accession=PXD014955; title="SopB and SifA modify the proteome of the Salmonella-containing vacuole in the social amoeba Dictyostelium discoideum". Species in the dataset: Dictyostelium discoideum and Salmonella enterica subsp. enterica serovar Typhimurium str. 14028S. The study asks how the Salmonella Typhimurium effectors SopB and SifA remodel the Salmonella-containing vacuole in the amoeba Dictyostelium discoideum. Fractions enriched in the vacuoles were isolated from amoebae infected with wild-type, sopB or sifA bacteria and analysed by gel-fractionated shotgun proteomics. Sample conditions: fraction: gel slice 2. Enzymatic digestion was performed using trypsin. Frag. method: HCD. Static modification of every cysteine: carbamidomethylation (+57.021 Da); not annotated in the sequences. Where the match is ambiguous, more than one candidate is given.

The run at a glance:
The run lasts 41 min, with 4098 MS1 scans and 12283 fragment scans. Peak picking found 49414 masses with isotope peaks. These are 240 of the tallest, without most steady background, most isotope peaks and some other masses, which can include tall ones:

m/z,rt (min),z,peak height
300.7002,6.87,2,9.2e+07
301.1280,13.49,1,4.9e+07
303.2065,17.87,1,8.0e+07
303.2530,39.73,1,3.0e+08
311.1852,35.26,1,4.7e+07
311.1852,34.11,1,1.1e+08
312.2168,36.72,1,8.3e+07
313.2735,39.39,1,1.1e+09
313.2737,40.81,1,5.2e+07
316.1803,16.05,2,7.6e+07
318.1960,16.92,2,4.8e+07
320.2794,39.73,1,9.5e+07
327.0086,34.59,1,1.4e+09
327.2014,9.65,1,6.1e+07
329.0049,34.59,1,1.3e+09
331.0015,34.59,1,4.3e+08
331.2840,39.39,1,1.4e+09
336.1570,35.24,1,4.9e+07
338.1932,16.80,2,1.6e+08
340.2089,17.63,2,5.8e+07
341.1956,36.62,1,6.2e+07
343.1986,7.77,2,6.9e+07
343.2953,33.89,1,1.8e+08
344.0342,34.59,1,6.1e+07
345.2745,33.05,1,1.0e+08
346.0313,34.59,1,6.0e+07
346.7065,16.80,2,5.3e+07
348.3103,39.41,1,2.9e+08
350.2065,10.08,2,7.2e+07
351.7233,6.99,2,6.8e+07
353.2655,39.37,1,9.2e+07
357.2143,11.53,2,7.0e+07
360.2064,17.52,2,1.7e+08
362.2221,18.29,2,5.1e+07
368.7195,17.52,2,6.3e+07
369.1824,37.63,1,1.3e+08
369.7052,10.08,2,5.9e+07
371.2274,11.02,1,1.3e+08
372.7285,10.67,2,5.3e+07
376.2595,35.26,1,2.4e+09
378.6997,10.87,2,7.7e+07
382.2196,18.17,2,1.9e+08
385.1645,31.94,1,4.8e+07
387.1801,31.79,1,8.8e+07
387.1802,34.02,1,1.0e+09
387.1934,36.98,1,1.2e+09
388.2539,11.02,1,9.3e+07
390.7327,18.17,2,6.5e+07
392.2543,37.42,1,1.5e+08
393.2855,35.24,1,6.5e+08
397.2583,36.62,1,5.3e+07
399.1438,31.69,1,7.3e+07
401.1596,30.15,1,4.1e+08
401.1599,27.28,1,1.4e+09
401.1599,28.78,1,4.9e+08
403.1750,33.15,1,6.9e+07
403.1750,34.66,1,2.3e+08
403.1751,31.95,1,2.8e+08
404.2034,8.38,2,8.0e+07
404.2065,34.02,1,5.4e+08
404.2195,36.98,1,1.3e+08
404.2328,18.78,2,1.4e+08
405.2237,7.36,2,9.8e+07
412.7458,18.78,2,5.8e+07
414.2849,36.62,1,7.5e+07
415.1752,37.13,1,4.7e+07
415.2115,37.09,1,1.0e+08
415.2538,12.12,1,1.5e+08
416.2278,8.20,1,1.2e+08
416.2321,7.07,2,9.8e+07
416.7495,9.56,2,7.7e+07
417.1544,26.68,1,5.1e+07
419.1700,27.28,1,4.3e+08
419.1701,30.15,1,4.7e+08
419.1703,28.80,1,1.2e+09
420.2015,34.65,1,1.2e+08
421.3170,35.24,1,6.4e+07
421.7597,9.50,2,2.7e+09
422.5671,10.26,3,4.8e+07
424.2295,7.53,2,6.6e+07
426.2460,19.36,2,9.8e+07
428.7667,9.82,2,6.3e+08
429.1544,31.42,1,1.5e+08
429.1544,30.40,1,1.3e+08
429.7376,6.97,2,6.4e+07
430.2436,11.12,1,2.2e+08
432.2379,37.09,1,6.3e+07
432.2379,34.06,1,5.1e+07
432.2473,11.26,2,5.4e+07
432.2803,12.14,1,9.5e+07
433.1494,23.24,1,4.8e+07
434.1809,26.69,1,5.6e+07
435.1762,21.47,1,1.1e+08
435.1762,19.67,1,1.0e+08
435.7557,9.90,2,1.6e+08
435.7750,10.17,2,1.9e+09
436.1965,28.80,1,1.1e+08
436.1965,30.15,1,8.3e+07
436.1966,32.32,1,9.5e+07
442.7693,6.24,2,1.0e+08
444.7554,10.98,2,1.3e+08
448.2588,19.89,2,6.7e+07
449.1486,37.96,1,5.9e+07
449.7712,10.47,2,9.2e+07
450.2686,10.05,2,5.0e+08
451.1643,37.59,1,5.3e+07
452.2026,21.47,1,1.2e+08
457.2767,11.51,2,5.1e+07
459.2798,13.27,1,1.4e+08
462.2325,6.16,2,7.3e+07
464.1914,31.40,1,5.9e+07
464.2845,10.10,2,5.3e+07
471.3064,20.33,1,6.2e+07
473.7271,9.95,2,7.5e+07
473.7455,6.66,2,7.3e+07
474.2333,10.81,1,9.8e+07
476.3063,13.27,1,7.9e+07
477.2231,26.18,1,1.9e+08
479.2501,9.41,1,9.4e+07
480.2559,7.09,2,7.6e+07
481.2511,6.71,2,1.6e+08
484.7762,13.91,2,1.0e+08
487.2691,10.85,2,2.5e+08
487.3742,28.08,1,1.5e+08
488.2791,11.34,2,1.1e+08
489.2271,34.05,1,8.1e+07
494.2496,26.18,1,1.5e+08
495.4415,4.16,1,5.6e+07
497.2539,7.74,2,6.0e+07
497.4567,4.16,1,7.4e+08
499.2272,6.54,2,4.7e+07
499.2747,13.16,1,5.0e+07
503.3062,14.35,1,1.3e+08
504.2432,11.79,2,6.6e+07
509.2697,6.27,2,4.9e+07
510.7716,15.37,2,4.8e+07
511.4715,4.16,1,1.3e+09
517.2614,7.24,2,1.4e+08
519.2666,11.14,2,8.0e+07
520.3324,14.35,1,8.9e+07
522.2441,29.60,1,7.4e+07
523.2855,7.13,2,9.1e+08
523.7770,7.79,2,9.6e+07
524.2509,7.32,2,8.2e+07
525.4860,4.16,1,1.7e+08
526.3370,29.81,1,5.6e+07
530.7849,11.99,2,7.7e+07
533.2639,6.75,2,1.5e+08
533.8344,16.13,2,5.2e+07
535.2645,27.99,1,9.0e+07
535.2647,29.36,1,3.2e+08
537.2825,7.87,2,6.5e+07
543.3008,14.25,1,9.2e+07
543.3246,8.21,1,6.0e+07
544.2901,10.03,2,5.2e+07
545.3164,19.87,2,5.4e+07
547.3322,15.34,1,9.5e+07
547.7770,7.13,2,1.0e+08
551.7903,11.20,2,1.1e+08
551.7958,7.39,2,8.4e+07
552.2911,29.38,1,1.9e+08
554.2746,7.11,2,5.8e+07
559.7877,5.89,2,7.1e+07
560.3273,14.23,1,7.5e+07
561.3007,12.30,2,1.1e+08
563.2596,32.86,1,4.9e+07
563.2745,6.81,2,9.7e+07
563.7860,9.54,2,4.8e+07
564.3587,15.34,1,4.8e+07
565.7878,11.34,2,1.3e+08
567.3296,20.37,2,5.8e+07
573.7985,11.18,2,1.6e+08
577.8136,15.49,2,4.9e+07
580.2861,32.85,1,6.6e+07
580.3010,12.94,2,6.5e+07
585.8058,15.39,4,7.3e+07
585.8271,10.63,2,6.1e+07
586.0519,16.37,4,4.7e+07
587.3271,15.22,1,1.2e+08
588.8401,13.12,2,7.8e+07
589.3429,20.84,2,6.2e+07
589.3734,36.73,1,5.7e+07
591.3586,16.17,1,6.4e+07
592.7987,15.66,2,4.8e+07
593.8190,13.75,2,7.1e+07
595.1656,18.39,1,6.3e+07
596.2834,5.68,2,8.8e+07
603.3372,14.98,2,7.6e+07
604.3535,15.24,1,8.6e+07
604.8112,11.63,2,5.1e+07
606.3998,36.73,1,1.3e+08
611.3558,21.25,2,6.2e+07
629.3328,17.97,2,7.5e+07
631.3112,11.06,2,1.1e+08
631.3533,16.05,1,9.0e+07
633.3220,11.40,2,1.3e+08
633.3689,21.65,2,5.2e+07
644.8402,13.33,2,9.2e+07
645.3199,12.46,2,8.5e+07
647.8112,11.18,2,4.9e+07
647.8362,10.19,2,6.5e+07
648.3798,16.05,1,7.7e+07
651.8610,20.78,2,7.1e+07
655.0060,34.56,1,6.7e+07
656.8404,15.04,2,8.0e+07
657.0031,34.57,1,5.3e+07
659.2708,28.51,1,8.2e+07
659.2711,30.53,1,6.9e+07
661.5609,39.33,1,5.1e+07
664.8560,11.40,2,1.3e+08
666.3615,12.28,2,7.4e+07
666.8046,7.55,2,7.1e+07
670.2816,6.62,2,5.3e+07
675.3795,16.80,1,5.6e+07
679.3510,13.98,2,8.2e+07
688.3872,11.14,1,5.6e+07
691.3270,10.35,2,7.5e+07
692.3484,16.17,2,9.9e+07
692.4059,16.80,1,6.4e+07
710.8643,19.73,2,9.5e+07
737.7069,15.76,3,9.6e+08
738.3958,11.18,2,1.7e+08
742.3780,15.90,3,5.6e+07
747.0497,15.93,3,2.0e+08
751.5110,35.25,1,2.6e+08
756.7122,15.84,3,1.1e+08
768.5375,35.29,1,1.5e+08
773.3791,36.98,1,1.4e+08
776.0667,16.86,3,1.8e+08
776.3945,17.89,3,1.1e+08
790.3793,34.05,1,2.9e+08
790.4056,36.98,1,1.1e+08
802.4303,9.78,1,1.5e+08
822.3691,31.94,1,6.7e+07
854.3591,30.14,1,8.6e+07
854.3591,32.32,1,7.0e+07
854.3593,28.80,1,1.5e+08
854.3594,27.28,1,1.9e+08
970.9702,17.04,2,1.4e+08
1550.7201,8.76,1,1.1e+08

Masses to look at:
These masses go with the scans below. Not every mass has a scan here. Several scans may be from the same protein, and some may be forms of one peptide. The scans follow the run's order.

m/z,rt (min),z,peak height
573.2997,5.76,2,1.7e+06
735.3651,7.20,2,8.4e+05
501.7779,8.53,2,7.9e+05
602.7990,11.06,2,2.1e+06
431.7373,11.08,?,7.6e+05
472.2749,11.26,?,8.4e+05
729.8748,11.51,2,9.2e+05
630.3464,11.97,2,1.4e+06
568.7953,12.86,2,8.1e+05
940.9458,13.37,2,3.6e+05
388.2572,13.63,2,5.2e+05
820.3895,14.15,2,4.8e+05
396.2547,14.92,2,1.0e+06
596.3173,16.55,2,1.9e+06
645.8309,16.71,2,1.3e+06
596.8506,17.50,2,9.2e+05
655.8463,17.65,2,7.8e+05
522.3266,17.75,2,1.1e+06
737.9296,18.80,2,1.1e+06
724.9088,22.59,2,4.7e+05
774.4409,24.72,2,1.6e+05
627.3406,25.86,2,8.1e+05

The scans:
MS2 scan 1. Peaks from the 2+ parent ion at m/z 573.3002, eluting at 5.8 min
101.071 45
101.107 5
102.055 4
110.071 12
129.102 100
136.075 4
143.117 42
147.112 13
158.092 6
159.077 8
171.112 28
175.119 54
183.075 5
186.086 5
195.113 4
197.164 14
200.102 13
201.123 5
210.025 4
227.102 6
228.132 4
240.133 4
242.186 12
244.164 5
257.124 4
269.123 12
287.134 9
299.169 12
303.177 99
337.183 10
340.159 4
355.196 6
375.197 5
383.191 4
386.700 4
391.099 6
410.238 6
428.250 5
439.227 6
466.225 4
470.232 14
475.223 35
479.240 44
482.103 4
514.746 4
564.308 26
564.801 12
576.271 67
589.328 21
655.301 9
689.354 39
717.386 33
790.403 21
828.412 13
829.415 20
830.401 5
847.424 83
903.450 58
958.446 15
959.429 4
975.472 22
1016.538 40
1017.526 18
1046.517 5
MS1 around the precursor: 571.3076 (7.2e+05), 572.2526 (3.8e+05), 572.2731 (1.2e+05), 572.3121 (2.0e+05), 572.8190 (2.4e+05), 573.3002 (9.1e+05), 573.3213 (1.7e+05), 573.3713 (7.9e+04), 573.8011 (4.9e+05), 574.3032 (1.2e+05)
Proposed peptides:
1) VAQGTITGDQR (0.99)
Fragment ions: 303.177 (y2); 847.424 (y8); 576.271 (y5); 175.119 (y1); 101.071 (immonium Q); 479.240 (y9-H2O²⁺); 143.117 (a2); 689.354 (y6); 475.223 (y4); 171.112 (b2); 975.472 (y9); 790.403 (y7); 829.415 (y8-H2O); 958.446 (y9-NH3); 200.102 (int. AQ); 299.169 (b3); 269.123 (int. QGT-H2O); 287.134 (int. QGT); 159.077 (int. GT); 158.092 (y1-NH3); 439.227 (b5-H2O); 186.086 (int. QG); 1046.517 (y10); 830.401 (y8-NH3); 386.700 (y7-H2O²⁺); 257.124 (int. AQG)

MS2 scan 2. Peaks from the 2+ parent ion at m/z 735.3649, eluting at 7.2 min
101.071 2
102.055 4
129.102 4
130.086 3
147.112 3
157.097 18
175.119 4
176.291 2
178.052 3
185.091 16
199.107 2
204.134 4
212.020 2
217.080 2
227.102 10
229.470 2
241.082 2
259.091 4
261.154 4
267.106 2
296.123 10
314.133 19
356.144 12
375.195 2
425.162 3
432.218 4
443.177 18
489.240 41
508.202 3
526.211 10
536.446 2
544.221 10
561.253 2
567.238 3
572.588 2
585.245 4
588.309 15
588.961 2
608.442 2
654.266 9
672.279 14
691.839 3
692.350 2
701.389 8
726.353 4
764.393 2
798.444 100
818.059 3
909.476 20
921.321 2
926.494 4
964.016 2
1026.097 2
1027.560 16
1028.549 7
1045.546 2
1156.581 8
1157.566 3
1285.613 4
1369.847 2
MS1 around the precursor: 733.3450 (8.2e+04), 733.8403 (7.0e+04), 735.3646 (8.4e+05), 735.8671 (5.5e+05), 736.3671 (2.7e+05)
Proposed peptides:
1) SPEETQPLVGGGGGGK (0.99)
Fragment ions: 798.444 (y10); 489.240 (y7); 909.476 (y11-NH3); 314.133 (b3); 443.177 (b4); 157.097 (a2); 185.091 (b2); 1027.560 (y12); 588.309 (y8); 672.279 (b6); 356.144 (int. PEE); 526.211 (b5-H2O); 227.102 (int. PE); 544.221 (b5); 296.123 (b3-H2O); 654.266 (b6-H2O); 1156.581 (y13); 701.389 (y9); 432.218 (y6); 102.055 (immonium E); 585.245 (int. PEETQ); 129.102 (y1-H2O); 926.494 (y11); 726.353 (precursor-H2O²⁺); 204.134 (y2); 261.154 (y3); 259.091 (int. EE); 147.112 (y1); 691.839 (y15²⁺); 425.162 (b4-H2O); 130.086 (y1-NH3); 199.107 (int. PE-CO); 101.071 (immonium Q); 241.082 (int. EE-H2O); 375.195 (y5)

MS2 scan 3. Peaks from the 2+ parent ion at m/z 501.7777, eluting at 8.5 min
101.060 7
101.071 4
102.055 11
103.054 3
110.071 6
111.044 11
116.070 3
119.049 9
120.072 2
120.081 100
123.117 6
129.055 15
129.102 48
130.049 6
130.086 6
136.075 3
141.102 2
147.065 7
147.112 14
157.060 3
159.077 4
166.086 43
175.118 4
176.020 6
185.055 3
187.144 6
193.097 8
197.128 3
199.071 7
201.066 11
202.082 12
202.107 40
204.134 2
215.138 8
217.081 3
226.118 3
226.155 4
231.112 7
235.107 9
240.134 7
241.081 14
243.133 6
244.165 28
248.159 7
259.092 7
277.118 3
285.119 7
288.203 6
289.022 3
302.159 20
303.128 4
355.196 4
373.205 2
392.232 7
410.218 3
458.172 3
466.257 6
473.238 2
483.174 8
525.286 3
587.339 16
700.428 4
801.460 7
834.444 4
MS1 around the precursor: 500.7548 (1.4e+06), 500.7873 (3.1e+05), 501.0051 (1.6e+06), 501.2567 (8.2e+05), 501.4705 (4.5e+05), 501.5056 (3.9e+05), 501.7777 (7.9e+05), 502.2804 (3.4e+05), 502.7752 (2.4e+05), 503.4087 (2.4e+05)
Proposed peptides:
1) SNTLTLEPK (0.99)
Fragment ions: 129.102 (y1-H2O); 244.165 (y2); 587.339 (y5); 147.112 (y1); 202.082 (b2); 102.055 (immonium E); 285.119 (b3-H2O); 392.232 (y7-H2O²⁺); 801.460 (y7); 130.086 (y1-NH3); 226.155 (y2-H2O); 303.128 (b3); 700.428 (y6); 355.196 (y3-H2O); 185.055 (b2-NH3); 373.205 (y3)

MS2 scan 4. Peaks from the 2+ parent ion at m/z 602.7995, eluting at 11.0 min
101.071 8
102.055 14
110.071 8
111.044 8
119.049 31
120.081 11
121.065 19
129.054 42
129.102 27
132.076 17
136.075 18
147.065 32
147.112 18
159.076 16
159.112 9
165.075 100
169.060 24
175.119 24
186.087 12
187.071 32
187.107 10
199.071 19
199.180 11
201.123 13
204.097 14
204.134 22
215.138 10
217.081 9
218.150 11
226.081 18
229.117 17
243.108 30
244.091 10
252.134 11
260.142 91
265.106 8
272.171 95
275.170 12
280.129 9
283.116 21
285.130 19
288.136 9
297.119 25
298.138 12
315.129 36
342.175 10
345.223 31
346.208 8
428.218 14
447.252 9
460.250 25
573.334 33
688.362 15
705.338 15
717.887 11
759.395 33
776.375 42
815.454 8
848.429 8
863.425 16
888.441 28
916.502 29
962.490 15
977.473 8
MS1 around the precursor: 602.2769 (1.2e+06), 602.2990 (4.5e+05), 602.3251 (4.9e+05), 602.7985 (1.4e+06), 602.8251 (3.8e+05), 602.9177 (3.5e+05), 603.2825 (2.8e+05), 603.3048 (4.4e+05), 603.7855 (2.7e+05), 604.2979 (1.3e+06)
Proposed peptides:
1) NQVAELYDPR (0.90)
Fragment ions: 272.171 (y2); 243.108 (b2); 175.119 (y1); 136.075 (immonium Y); 226.081 (b2-NH3); 863.425 (y7); 962.490 (y8); 102.055 (immonium E); 342.175 (b3); 101.071 (immonium Q)

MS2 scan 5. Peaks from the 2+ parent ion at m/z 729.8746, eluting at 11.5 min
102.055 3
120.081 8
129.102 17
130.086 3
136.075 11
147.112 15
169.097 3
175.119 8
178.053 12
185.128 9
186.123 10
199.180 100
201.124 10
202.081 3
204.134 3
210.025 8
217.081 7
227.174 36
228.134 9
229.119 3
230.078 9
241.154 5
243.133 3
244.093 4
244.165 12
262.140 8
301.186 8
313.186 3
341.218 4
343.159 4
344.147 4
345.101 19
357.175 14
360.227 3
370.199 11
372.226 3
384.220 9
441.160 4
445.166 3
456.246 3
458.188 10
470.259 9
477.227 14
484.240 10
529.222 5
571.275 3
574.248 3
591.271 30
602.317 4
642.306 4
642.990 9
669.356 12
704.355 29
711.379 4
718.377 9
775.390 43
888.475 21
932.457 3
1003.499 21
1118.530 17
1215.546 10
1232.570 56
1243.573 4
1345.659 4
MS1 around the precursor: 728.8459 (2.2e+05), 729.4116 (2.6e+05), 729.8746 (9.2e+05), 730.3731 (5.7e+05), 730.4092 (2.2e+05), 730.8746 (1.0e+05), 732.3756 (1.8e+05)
Proposed peptides:
1) IINDDLALNSQDK (0.99)
Fragment ions: 199.180 (a2); 1232.570 (y11); 775.390 (y7); 227.174 (b2); 591.271 (y5); 704.355 (y6); 888.475 (y8); 1003.499 (y9); 345.101 (int. NDD); 1118.530 (y10); 129.102 (y1-H2O); 147.112 (y1); 477.227 (y4); 458.188 (int. INDD); 1215.546 (y11-NH3); 201.124 (int. DL-CO); 228.134 (int. IN); 230.078 (int. ND); 185.128 (int. LA); 262.140 (y2); 1345.659 (y12); 244.093 (int. QD); 341.218 (b3); 344.147 (int. DDL); 343.159 (int. IND); 445.166 (int. NSQD); 571.275 (b5); 130.086 (y1-NH3); 574.248 (y5-NH3); 229.119 (int. DL); 456.246 (b4); 202.081 (int. NS)

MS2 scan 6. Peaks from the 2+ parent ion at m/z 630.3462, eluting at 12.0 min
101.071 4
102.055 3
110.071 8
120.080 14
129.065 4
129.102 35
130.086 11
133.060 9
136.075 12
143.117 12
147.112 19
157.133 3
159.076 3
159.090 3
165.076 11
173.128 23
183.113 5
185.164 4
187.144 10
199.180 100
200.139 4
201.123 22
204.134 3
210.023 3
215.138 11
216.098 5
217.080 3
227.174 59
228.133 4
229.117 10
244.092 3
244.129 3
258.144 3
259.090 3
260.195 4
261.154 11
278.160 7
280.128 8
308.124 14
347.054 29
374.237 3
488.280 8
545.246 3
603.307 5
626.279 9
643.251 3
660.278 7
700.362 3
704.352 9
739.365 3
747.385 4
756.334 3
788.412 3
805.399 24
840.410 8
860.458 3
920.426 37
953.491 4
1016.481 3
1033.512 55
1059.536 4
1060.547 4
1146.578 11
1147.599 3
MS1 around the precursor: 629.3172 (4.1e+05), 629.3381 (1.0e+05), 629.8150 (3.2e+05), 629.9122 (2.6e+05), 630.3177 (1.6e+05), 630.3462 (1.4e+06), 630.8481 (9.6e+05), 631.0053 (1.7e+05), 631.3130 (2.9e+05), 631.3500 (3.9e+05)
Proposed peptides:
1) ILLDTTDNLNK (0.99)
Fragment ions: 199.180 (a2); 227.174 (b2); 1033.512 (y9); 920.426 (y8); 129.102 (y1-H2O); 805.399 (y7); 201.123 (int. LD-CO); 147.112 (y1); 261.154 (y2); 130.086 (y1-NH3); 229.117 (int. LD); 704.352 (y6); 488.280 (y4); 603.307 (y5); 228.133 (int. NL); 200.139 (int. NL-CO); 1016.481 (y9-NH3); 217.080 (int. DT); 244.129 (y2-NH3); 374.237 (y3)

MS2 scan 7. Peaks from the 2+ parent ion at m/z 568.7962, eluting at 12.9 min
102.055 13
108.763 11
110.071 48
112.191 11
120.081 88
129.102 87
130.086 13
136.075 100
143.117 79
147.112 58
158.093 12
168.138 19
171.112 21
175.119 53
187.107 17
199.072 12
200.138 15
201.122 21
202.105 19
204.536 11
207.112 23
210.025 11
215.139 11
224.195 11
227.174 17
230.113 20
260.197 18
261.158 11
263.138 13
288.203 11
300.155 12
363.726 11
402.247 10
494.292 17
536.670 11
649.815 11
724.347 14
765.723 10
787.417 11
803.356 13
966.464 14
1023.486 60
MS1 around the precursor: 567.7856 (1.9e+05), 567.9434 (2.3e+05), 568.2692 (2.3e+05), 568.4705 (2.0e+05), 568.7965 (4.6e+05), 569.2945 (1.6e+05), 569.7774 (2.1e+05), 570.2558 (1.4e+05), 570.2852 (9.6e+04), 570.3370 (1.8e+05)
Proposed peptides:
1) IGEIDDYALK (0.95)
Fragment ions: 136.075 (immonium Y); 129.102 (y1-H2O); 143.117 (a2); 1023.486 (y9); 147.112 (y1); 171.112 (b2); 260.197 (y2); 494.292 (y4); 724.347 (y6); 966.464 (y8); 130.086 (y1-NH3); 102.055 (immonium E); 300.155 (b3)

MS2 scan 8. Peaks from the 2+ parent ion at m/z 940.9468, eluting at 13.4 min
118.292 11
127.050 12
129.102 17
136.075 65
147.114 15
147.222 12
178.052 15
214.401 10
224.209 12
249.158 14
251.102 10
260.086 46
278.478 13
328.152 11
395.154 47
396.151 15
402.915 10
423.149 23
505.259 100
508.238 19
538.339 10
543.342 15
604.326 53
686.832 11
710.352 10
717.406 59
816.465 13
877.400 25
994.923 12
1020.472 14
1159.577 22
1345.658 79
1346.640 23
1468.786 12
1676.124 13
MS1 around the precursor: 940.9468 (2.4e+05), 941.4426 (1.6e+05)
Proposed peptides:
1) GSDYIGENNDVLVGTEAK (0.90)
Fragment ions: 505.259 (y5); 1345.658 (y13); 136.075 (immonium Y); 717.406 (y7); 604.326 (y6); 395.154 (a4); 260.086 (b3); 423.149 (b4); 1159.577 (y11); 129.102 (y1-H2O); 147.114 (y1); 816.465 (y8); 127.050 (b2-H2O)

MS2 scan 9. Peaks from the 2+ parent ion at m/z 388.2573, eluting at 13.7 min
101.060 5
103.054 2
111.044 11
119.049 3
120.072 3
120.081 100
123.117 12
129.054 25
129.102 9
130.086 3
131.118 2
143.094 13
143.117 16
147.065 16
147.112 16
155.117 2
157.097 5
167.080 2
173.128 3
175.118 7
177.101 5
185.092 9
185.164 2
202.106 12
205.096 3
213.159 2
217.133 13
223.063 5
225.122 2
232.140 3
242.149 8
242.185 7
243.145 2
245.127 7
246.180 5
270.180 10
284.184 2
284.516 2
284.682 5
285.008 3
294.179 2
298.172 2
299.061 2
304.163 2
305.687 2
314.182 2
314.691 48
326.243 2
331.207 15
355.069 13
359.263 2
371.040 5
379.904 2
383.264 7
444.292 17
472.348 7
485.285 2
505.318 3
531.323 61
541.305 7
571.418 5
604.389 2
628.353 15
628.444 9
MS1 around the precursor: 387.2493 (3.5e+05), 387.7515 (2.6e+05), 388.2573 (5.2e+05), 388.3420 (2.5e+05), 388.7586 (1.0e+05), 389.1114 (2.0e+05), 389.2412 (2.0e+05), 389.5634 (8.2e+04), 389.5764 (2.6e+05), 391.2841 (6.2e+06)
Proposed peptides:
1) FGVLLVK (0.90)
Fragment ions: 120.081 (immonium F); 147.112 (y1); 270.180 (int. GVL); 129.102 (y1-H2O); 628.444 (y6); 472.348 (y4); 383.264 (int. GVLL); 246.180 (y2); 571.418 (y5); 177.101 (a2); 130.086 (y1-NH3); 205.096 (b2); 359.263 (y3); 326.243 (int. VLL); 304.163 (b3)

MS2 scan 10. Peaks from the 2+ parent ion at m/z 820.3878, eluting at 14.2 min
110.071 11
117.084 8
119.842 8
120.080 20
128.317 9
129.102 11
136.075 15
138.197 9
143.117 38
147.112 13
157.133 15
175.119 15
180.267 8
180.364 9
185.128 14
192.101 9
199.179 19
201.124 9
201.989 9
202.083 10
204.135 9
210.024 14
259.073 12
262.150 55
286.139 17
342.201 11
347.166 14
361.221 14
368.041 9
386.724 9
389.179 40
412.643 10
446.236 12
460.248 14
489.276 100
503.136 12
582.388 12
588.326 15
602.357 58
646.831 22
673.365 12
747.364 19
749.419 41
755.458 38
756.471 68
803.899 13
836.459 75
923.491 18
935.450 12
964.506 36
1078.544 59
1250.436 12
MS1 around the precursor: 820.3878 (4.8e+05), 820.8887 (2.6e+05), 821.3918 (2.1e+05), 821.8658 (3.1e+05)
Proposed peptides:
1) GIDEM[+15.9949]NQSFLGAVSR (0.99)
Fragment ions: 489.276 (y5); 836.459 (y8); 1078.544 (y10); 602.357 (y6); 262.150 (y2); 749.419 (y7); 143.117 (a2); 964.506 (y9); 120.080 (immonium F); 286.139 (b3); 175.119 (y1); 361.221 (y3)

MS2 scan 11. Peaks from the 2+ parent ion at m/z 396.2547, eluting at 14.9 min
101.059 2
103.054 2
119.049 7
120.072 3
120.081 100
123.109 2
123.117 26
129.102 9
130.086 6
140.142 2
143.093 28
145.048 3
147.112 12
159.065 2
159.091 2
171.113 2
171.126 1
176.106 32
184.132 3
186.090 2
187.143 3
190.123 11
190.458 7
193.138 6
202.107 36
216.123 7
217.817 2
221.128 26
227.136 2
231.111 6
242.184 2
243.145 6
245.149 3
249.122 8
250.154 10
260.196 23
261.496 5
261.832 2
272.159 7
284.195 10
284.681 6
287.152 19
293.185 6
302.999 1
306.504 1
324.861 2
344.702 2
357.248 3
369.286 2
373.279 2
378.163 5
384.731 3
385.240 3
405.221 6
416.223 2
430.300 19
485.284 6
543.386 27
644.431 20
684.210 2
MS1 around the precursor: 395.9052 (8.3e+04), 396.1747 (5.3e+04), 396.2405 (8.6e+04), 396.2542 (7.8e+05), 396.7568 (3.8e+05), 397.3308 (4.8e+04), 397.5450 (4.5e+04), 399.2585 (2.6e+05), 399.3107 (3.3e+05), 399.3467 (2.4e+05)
Proposed peptides:
1) FTIGILK (0.99)
Fragment ions: 120.081 (immonium F); 543.386 (y5); 221.128 (a2); 260.196 (y2); 644.431 (y6); 430.300 (y4); 147.112 (y1); 284.195 (int. IGI); 129.102 (y1-H2O); 249.122 (b2); 272.159 (int. TIG); 130.086 (y1-NH3); 231.111 (b2-H2O); 385.240 (int. TIGI); 242.184 (y2-H2O); 171.113 (int. IG); 373.279 (y3)

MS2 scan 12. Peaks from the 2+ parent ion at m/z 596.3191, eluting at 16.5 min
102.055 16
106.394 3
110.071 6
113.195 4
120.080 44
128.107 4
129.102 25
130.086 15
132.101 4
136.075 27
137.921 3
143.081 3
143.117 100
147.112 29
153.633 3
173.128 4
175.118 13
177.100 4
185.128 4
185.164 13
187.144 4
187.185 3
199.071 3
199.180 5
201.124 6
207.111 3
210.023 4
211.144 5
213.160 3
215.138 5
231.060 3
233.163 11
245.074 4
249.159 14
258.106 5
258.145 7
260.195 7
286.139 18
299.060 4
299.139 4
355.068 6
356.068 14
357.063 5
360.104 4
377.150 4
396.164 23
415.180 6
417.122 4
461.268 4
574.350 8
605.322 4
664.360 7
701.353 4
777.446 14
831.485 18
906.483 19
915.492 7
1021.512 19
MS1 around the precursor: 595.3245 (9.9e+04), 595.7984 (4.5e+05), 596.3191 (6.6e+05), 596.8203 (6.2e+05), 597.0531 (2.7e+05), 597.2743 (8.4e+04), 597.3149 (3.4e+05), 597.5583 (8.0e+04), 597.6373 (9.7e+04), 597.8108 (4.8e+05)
Proposed peptides: no peptide assigned

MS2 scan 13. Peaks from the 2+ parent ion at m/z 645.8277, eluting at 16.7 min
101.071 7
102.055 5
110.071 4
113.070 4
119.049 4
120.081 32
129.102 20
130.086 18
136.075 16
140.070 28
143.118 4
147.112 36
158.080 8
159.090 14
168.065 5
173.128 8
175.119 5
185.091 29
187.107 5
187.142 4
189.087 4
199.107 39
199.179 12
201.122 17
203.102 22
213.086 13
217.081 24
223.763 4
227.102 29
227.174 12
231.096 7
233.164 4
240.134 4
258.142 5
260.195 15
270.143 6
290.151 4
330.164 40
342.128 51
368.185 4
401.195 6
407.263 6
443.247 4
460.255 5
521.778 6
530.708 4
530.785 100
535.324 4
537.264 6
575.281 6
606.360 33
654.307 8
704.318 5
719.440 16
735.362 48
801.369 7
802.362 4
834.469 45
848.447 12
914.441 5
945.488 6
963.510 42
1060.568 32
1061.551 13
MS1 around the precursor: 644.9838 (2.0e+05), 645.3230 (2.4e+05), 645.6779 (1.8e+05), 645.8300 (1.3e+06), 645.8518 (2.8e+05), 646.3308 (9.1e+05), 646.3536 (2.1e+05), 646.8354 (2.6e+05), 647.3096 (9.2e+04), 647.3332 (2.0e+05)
Proposed peptides:
1) ETPEDIAQFIK (0.90)
Fragment ions: 530.785 (y9²⁺); 342.128 (int. PED); 834.469 (y7); 963.510 (y8); 199.107 (int. TP); 147.112 (y1); 606.360 (y5); 1060.568 (y9); 120.081 (immonium F); 227.102 (int. PE); 203.102 (a2); 129.102 (y1-H2O); 130.086 (y1-NH3); 719.440 (y6); 260.195 (y2); 213.086 (b2-H2O); 654.307 (int. PEDIAQ); 231.096 (b2); 101.071 (immonium Q); 407.263 (y3); 521.778 (y9-H2O²⁺); 945.488 (y8-H2O); 460.255 (int. IAQF); 102.055 (a1); 535.324 (y4)

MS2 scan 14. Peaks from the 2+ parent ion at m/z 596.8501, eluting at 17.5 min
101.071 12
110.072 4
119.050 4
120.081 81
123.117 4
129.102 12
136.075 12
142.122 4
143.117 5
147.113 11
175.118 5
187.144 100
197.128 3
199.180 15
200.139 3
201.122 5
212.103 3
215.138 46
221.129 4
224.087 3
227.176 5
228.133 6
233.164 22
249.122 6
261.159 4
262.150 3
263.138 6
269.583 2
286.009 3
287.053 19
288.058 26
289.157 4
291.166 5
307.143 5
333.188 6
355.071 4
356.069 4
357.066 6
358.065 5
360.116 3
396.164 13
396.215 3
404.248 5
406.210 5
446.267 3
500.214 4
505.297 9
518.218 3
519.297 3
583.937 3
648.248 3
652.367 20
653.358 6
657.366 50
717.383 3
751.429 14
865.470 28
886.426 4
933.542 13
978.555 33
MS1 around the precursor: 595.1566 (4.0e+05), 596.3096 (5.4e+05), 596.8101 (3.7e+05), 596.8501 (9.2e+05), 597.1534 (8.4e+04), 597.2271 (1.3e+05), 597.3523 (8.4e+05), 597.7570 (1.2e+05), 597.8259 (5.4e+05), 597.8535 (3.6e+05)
Proposed peptides:
1) TIINVFTLGSK (0.99)
Fragment ions: 187.144 (a2); 120.081 (immonium F); 215.138 (b2); 978.555 (y9); 865.470 (y8); 652.367 (y6); 199.180 (int. II-CO); 751.429 (y7); 129.102 (y1-H2O); 147.113 (y1); 505.297 (y5); 249.122 (int. FT); 228.133 (int. IN); 291.166 (y3); 227.176 (int. II); 404.248 (y4); 221.129 (int. FT-CO); 197.128 (b2-H2O); 200.139 (int. IN-CO)

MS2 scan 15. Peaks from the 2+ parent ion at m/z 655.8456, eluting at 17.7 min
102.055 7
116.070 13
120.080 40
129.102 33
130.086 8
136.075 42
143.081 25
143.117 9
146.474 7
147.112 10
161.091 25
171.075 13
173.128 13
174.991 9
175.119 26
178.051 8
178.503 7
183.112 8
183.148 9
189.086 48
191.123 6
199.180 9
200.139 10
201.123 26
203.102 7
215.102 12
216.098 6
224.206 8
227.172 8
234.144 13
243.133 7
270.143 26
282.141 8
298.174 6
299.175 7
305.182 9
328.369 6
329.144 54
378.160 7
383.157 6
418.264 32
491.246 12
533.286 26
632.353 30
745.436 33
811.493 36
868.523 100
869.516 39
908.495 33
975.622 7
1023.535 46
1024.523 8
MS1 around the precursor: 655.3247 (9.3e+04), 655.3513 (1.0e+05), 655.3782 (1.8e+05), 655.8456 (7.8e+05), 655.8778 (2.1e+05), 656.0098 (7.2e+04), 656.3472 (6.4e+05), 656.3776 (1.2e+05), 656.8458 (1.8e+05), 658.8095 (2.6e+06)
Proposed peptides:
1) STVDYLVDLASK (0.99)
Fragment ions: 189.086 (b2); 1023.535 (y9); 136.075 (immonium Y); 908.495 (y8); 745.436 (y7); 129.102 (y1-H2O); 418.264 (y4); 632.353 (y6); 270.143 (b3-H2O); 533.286 (y5); 161.091 (a2); 171.075 (b2-H2O); 234.144 (y2); 491.246 (int. VDYL); 147.112 (y1); 305.182 (y3); 130.086 (y1-NH3)

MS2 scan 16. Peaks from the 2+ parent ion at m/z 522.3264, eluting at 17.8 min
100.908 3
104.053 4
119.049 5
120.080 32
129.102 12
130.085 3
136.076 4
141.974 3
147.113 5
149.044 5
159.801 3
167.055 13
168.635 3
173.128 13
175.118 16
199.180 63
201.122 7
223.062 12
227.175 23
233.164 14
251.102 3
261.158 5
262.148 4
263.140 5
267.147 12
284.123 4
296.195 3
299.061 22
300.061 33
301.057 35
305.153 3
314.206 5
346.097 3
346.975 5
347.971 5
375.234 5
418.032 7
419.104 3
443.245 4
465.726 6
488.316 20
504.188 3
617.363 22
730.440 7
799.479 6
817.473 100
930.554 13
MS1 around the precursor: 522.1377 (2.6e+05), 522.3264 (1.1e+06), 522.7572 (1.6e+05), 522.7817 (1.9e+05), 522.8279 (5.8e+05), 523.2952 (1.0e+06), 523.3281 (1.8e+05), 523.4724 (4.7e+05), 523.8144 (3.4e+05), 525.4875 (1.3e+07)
Proposed peptides:
1) LLSLELLSR (0.99)
Fragment ions: 817.473 (y7); 199.180 (a2); 227.175 (b2); 617.363 (y5); 488.316 (y4); 175.118 (y1); 173.128 (int. LS-CO); 930.554 (y8); 201.122 (int. LS); 730.440 (y6); 314.206 (b3); 375.234 (y3); 443.245 (int. LSLE); 262.148 (y2); 296.195 (b3-H2O)

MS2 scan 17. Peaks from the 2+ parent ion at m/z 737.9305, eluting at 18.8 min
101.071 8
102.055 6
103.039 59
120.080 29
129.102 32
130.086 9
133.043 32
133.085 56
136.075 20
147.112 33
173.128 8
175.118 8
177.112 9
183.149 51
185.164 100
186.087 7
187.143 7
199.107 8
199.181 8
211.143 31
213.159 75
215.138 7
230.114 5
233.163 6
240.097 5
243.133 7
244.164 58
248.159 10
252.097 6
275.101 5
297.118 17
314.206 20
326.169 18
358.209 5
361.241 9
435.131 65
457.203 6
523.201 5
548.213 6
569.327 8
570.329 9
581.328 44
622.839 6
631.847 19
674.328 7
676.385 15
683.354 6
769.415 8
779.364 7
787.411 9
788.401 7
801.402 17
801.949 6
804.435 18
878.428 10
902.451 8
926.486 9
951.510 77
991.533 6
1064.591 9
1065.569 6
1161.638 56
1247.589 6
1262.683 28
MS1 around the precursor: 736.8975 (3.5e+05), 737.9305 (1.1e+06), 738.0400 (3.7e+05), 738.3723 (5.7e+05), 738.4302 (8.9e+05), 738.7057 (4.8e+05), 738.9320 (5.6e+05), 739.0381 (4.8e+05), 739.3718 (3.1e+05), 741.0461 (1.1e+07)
Proposed peptides:
1) VITPIFQSIDLTK (0.99)
Fragment ions: 185.164 (a2); 951.510 (y8); 213.159 (b2); 1161.638 (y10); 183.149 (int. PI-CO); 581.328 (y10²⁺); 147.112 (y1); 129.102 (y1-H2O); 211.143 (int. PI); 120.080 (immonium F); 1262.683 (y11); 314.206 (b3); 631.847 (y11²⁺); 804.435 (y7); 676.385 (y6); 248.159 (y2); 1064.591 (y9); 361.241 (y3); 787.411 (y7-NH3); 130.086 (y1-NH3); 199.107 (int. TP); 101.071 (immonium Q); 215.138 (int. IT); 187.143 (int. IT-CO); 622.839 (y11-H2O²⁺); 358.209 (int. PIF)

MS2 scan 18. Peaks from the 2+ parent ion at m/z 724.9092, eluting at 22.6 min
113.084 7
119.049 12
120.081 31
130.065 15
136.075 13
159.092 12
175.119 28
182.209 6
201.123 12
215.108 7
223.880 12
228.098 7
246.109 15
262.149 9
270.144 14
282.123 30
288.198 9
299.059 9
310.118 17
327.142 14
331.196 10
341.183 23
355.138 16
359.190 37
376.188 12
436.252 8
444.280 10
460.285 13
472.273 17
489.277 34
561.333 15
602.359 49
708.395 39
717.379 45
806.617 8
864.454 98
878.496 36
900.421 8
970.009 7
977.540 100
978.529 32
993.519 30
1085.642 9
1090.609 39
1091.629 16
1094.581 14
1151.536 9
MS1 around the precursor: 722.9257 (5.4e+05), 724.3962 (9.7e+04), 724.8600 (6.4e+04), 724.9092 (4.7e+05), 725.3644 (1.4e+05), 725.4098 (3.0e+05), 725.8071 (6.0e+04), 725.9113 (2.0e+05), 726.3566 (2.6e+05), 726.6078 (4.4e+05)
Proposed peptides:
1) LSSALLFDLLNSR (0.99)
Fragment ions: 977.540 (y8); 864.454 (y7); 602.359 (y5); 717.379 (y6); 1090.609 (y9); 359.190 (b4); 489.277 (y4); 120.081 (immonium F); 175.119 (y1); 341.183 (b4-H2O); 472.273 (b5); 246.109 (int. SSA); 270.144 (b3-H2O); 201.123 (b2); 376.188 (y3); 331.196 (a4); 444.280 (a5); 262.149 (y2); 228.098 (int. SSA-H2O)

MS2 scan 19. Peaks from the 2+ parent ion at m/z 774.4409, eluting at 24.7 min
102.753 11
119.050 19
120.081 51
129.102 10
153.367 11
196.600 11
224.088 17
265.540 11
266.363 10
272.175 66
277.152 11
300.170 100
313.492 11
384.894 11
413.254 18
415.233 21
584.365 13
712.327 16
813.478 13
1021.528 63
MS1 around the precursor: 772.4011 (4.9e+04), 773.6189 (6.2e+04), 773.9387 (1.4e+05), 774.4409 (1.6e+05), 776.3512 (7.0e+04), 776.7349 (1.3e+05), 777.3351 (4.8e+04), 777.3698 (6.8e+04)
Proposed peptides:
1) WLILPVLYEICK isolated at M+1 (0.85)
2) something unlisted (0.15)
Fragment ions: 300.170 (b2); 272.175 (a2); 1021.528 (y8); 413.254 (b3); 712.327 (y5); 277.152 (int. LY); 129.102 (y1-H2O)

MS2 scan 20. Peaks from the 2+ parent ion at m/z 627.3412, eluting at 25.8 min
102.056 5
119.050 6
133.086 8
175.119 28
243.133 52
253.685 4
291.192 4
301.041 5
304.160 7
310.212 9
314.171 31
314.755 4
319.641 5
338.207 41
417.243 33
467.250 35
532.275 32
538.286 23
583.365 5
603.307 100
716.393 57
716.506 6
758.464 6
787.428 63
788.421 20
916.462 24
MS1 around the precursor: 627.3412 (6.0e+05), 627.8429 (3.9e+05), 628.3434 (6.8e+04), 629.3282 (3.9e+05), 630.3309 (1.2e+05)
Proposed peptides:
1) [-17.0265]-QLLEAIADLER (0.99)
Fragment ions: 603.307 (y5); 787.428 (y7); 716.393 (y6); 243.133 (int. LE); 338.207 (b3); 467.250 (b4); 417.243 (y3); 532.275 (y4); 314.171 (int. LEA); 175.119 (y1); 916.462 (y8); 538.286 (b5); 310.212 (a3); 304.160 (y2); 102.056 (immonium E)

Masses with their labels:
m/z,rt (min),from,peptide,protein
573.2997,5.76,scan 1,VAQGTITGDQR,Arf guanyl-nucleotide exchange factor (Q54G75)
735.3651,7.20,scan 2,SPEETQPLVGGGGGGK,Uncharacterized protein (Q86I87)
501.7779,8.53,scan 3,SNTLTLEPK,Arf guanyl-nucleotide exchange factor (Q54G75)
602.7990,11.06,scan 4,NQVAELYDPR,vacA
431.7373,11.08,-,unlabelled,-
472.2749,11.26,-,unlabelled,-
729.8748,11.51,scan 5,IINDDLALNSQDK,Arf guanyl-nucleotide exchange factor (Q54G75)
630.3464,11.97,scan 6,ILLDTTDNLNK,Actin binding protein (Q54TU2)
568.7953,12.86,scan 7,IGEIDDYALK,Actin binding protein (Q54TU2)
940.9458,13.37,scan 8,GSDYIGENNDVLVGTEAK,Uncharacterized protein (Q86I87)
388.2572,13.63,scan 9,FGVLLVK,Arf guanyl-nucleotide exchange factor (Q54G75)
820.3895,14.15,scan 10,GIDEM[+15.9949]NQSFLGAVSR,Actin binding protein (Q54TU2)
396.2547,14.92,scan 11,FTIGILK,Arf guanyl-nucleotide exchange factor (Q54G75)
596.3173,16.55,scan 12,unlabelled,-
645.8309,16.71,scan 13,ETPEDIAQFIK,Arf guanyl-nucleotide exchange factor (Q54G75)
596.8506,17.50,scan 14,TIINVFTLGSK,Arf guanyl-nucleotide exchange factor (Q54G75)
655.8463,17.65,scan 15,STVDYLVDLASK,Actin binding protein (Q54TU2)
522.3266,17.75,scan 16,LLSLELLSR,Arf guanyl-nucleotide exchange factor (Q54G75)
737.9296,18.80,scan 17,VITPIFQSIDLTK,Arf guanyl-nucleotide exchange factor (Q54G75)
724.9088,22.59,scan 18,LSSALLFDLLNSR,Arf guanyl-nucleotide exchange factor (Q54G75)
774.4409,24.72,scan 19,WLILPVLYEICK isolated at M+1,Arf guanyl-nucleotide exchange factor (Q54G75)
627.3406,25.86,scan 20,[-17.0265]-QLLEAIADLER,Actin binding protein (Q54TU2)

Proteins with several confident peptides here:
- Scans 1, 3, 5, 9, 11, 13, 14, 16, 17, 18 and 19: 11 peptides of Arf guanyl-nucleotide exchange factor (DDB_G0290369, Q54G75). These scans cover residues 271-279, 364-375, 407-417, 556-575, 715-727, 1120-1130, 1243-1255, 1271-1283, 1514-1520 and 1600-1606 of its 1886 residues.
- Scans 2 and 8: 2 peptides of Uncharacterized protein (DDB_G0271894, Q86I87). These scans cover residues 4-19 and 55-72 of its 688 residues.
- Scans 6, 7, 10, 15 and 20: 5 peptides of Actin binding protein (DDB_G0281499, Q54TU2). These scans cover residues 41-52, 175-184, 616-630, 812-822 and 931-941 of its 1784 residues.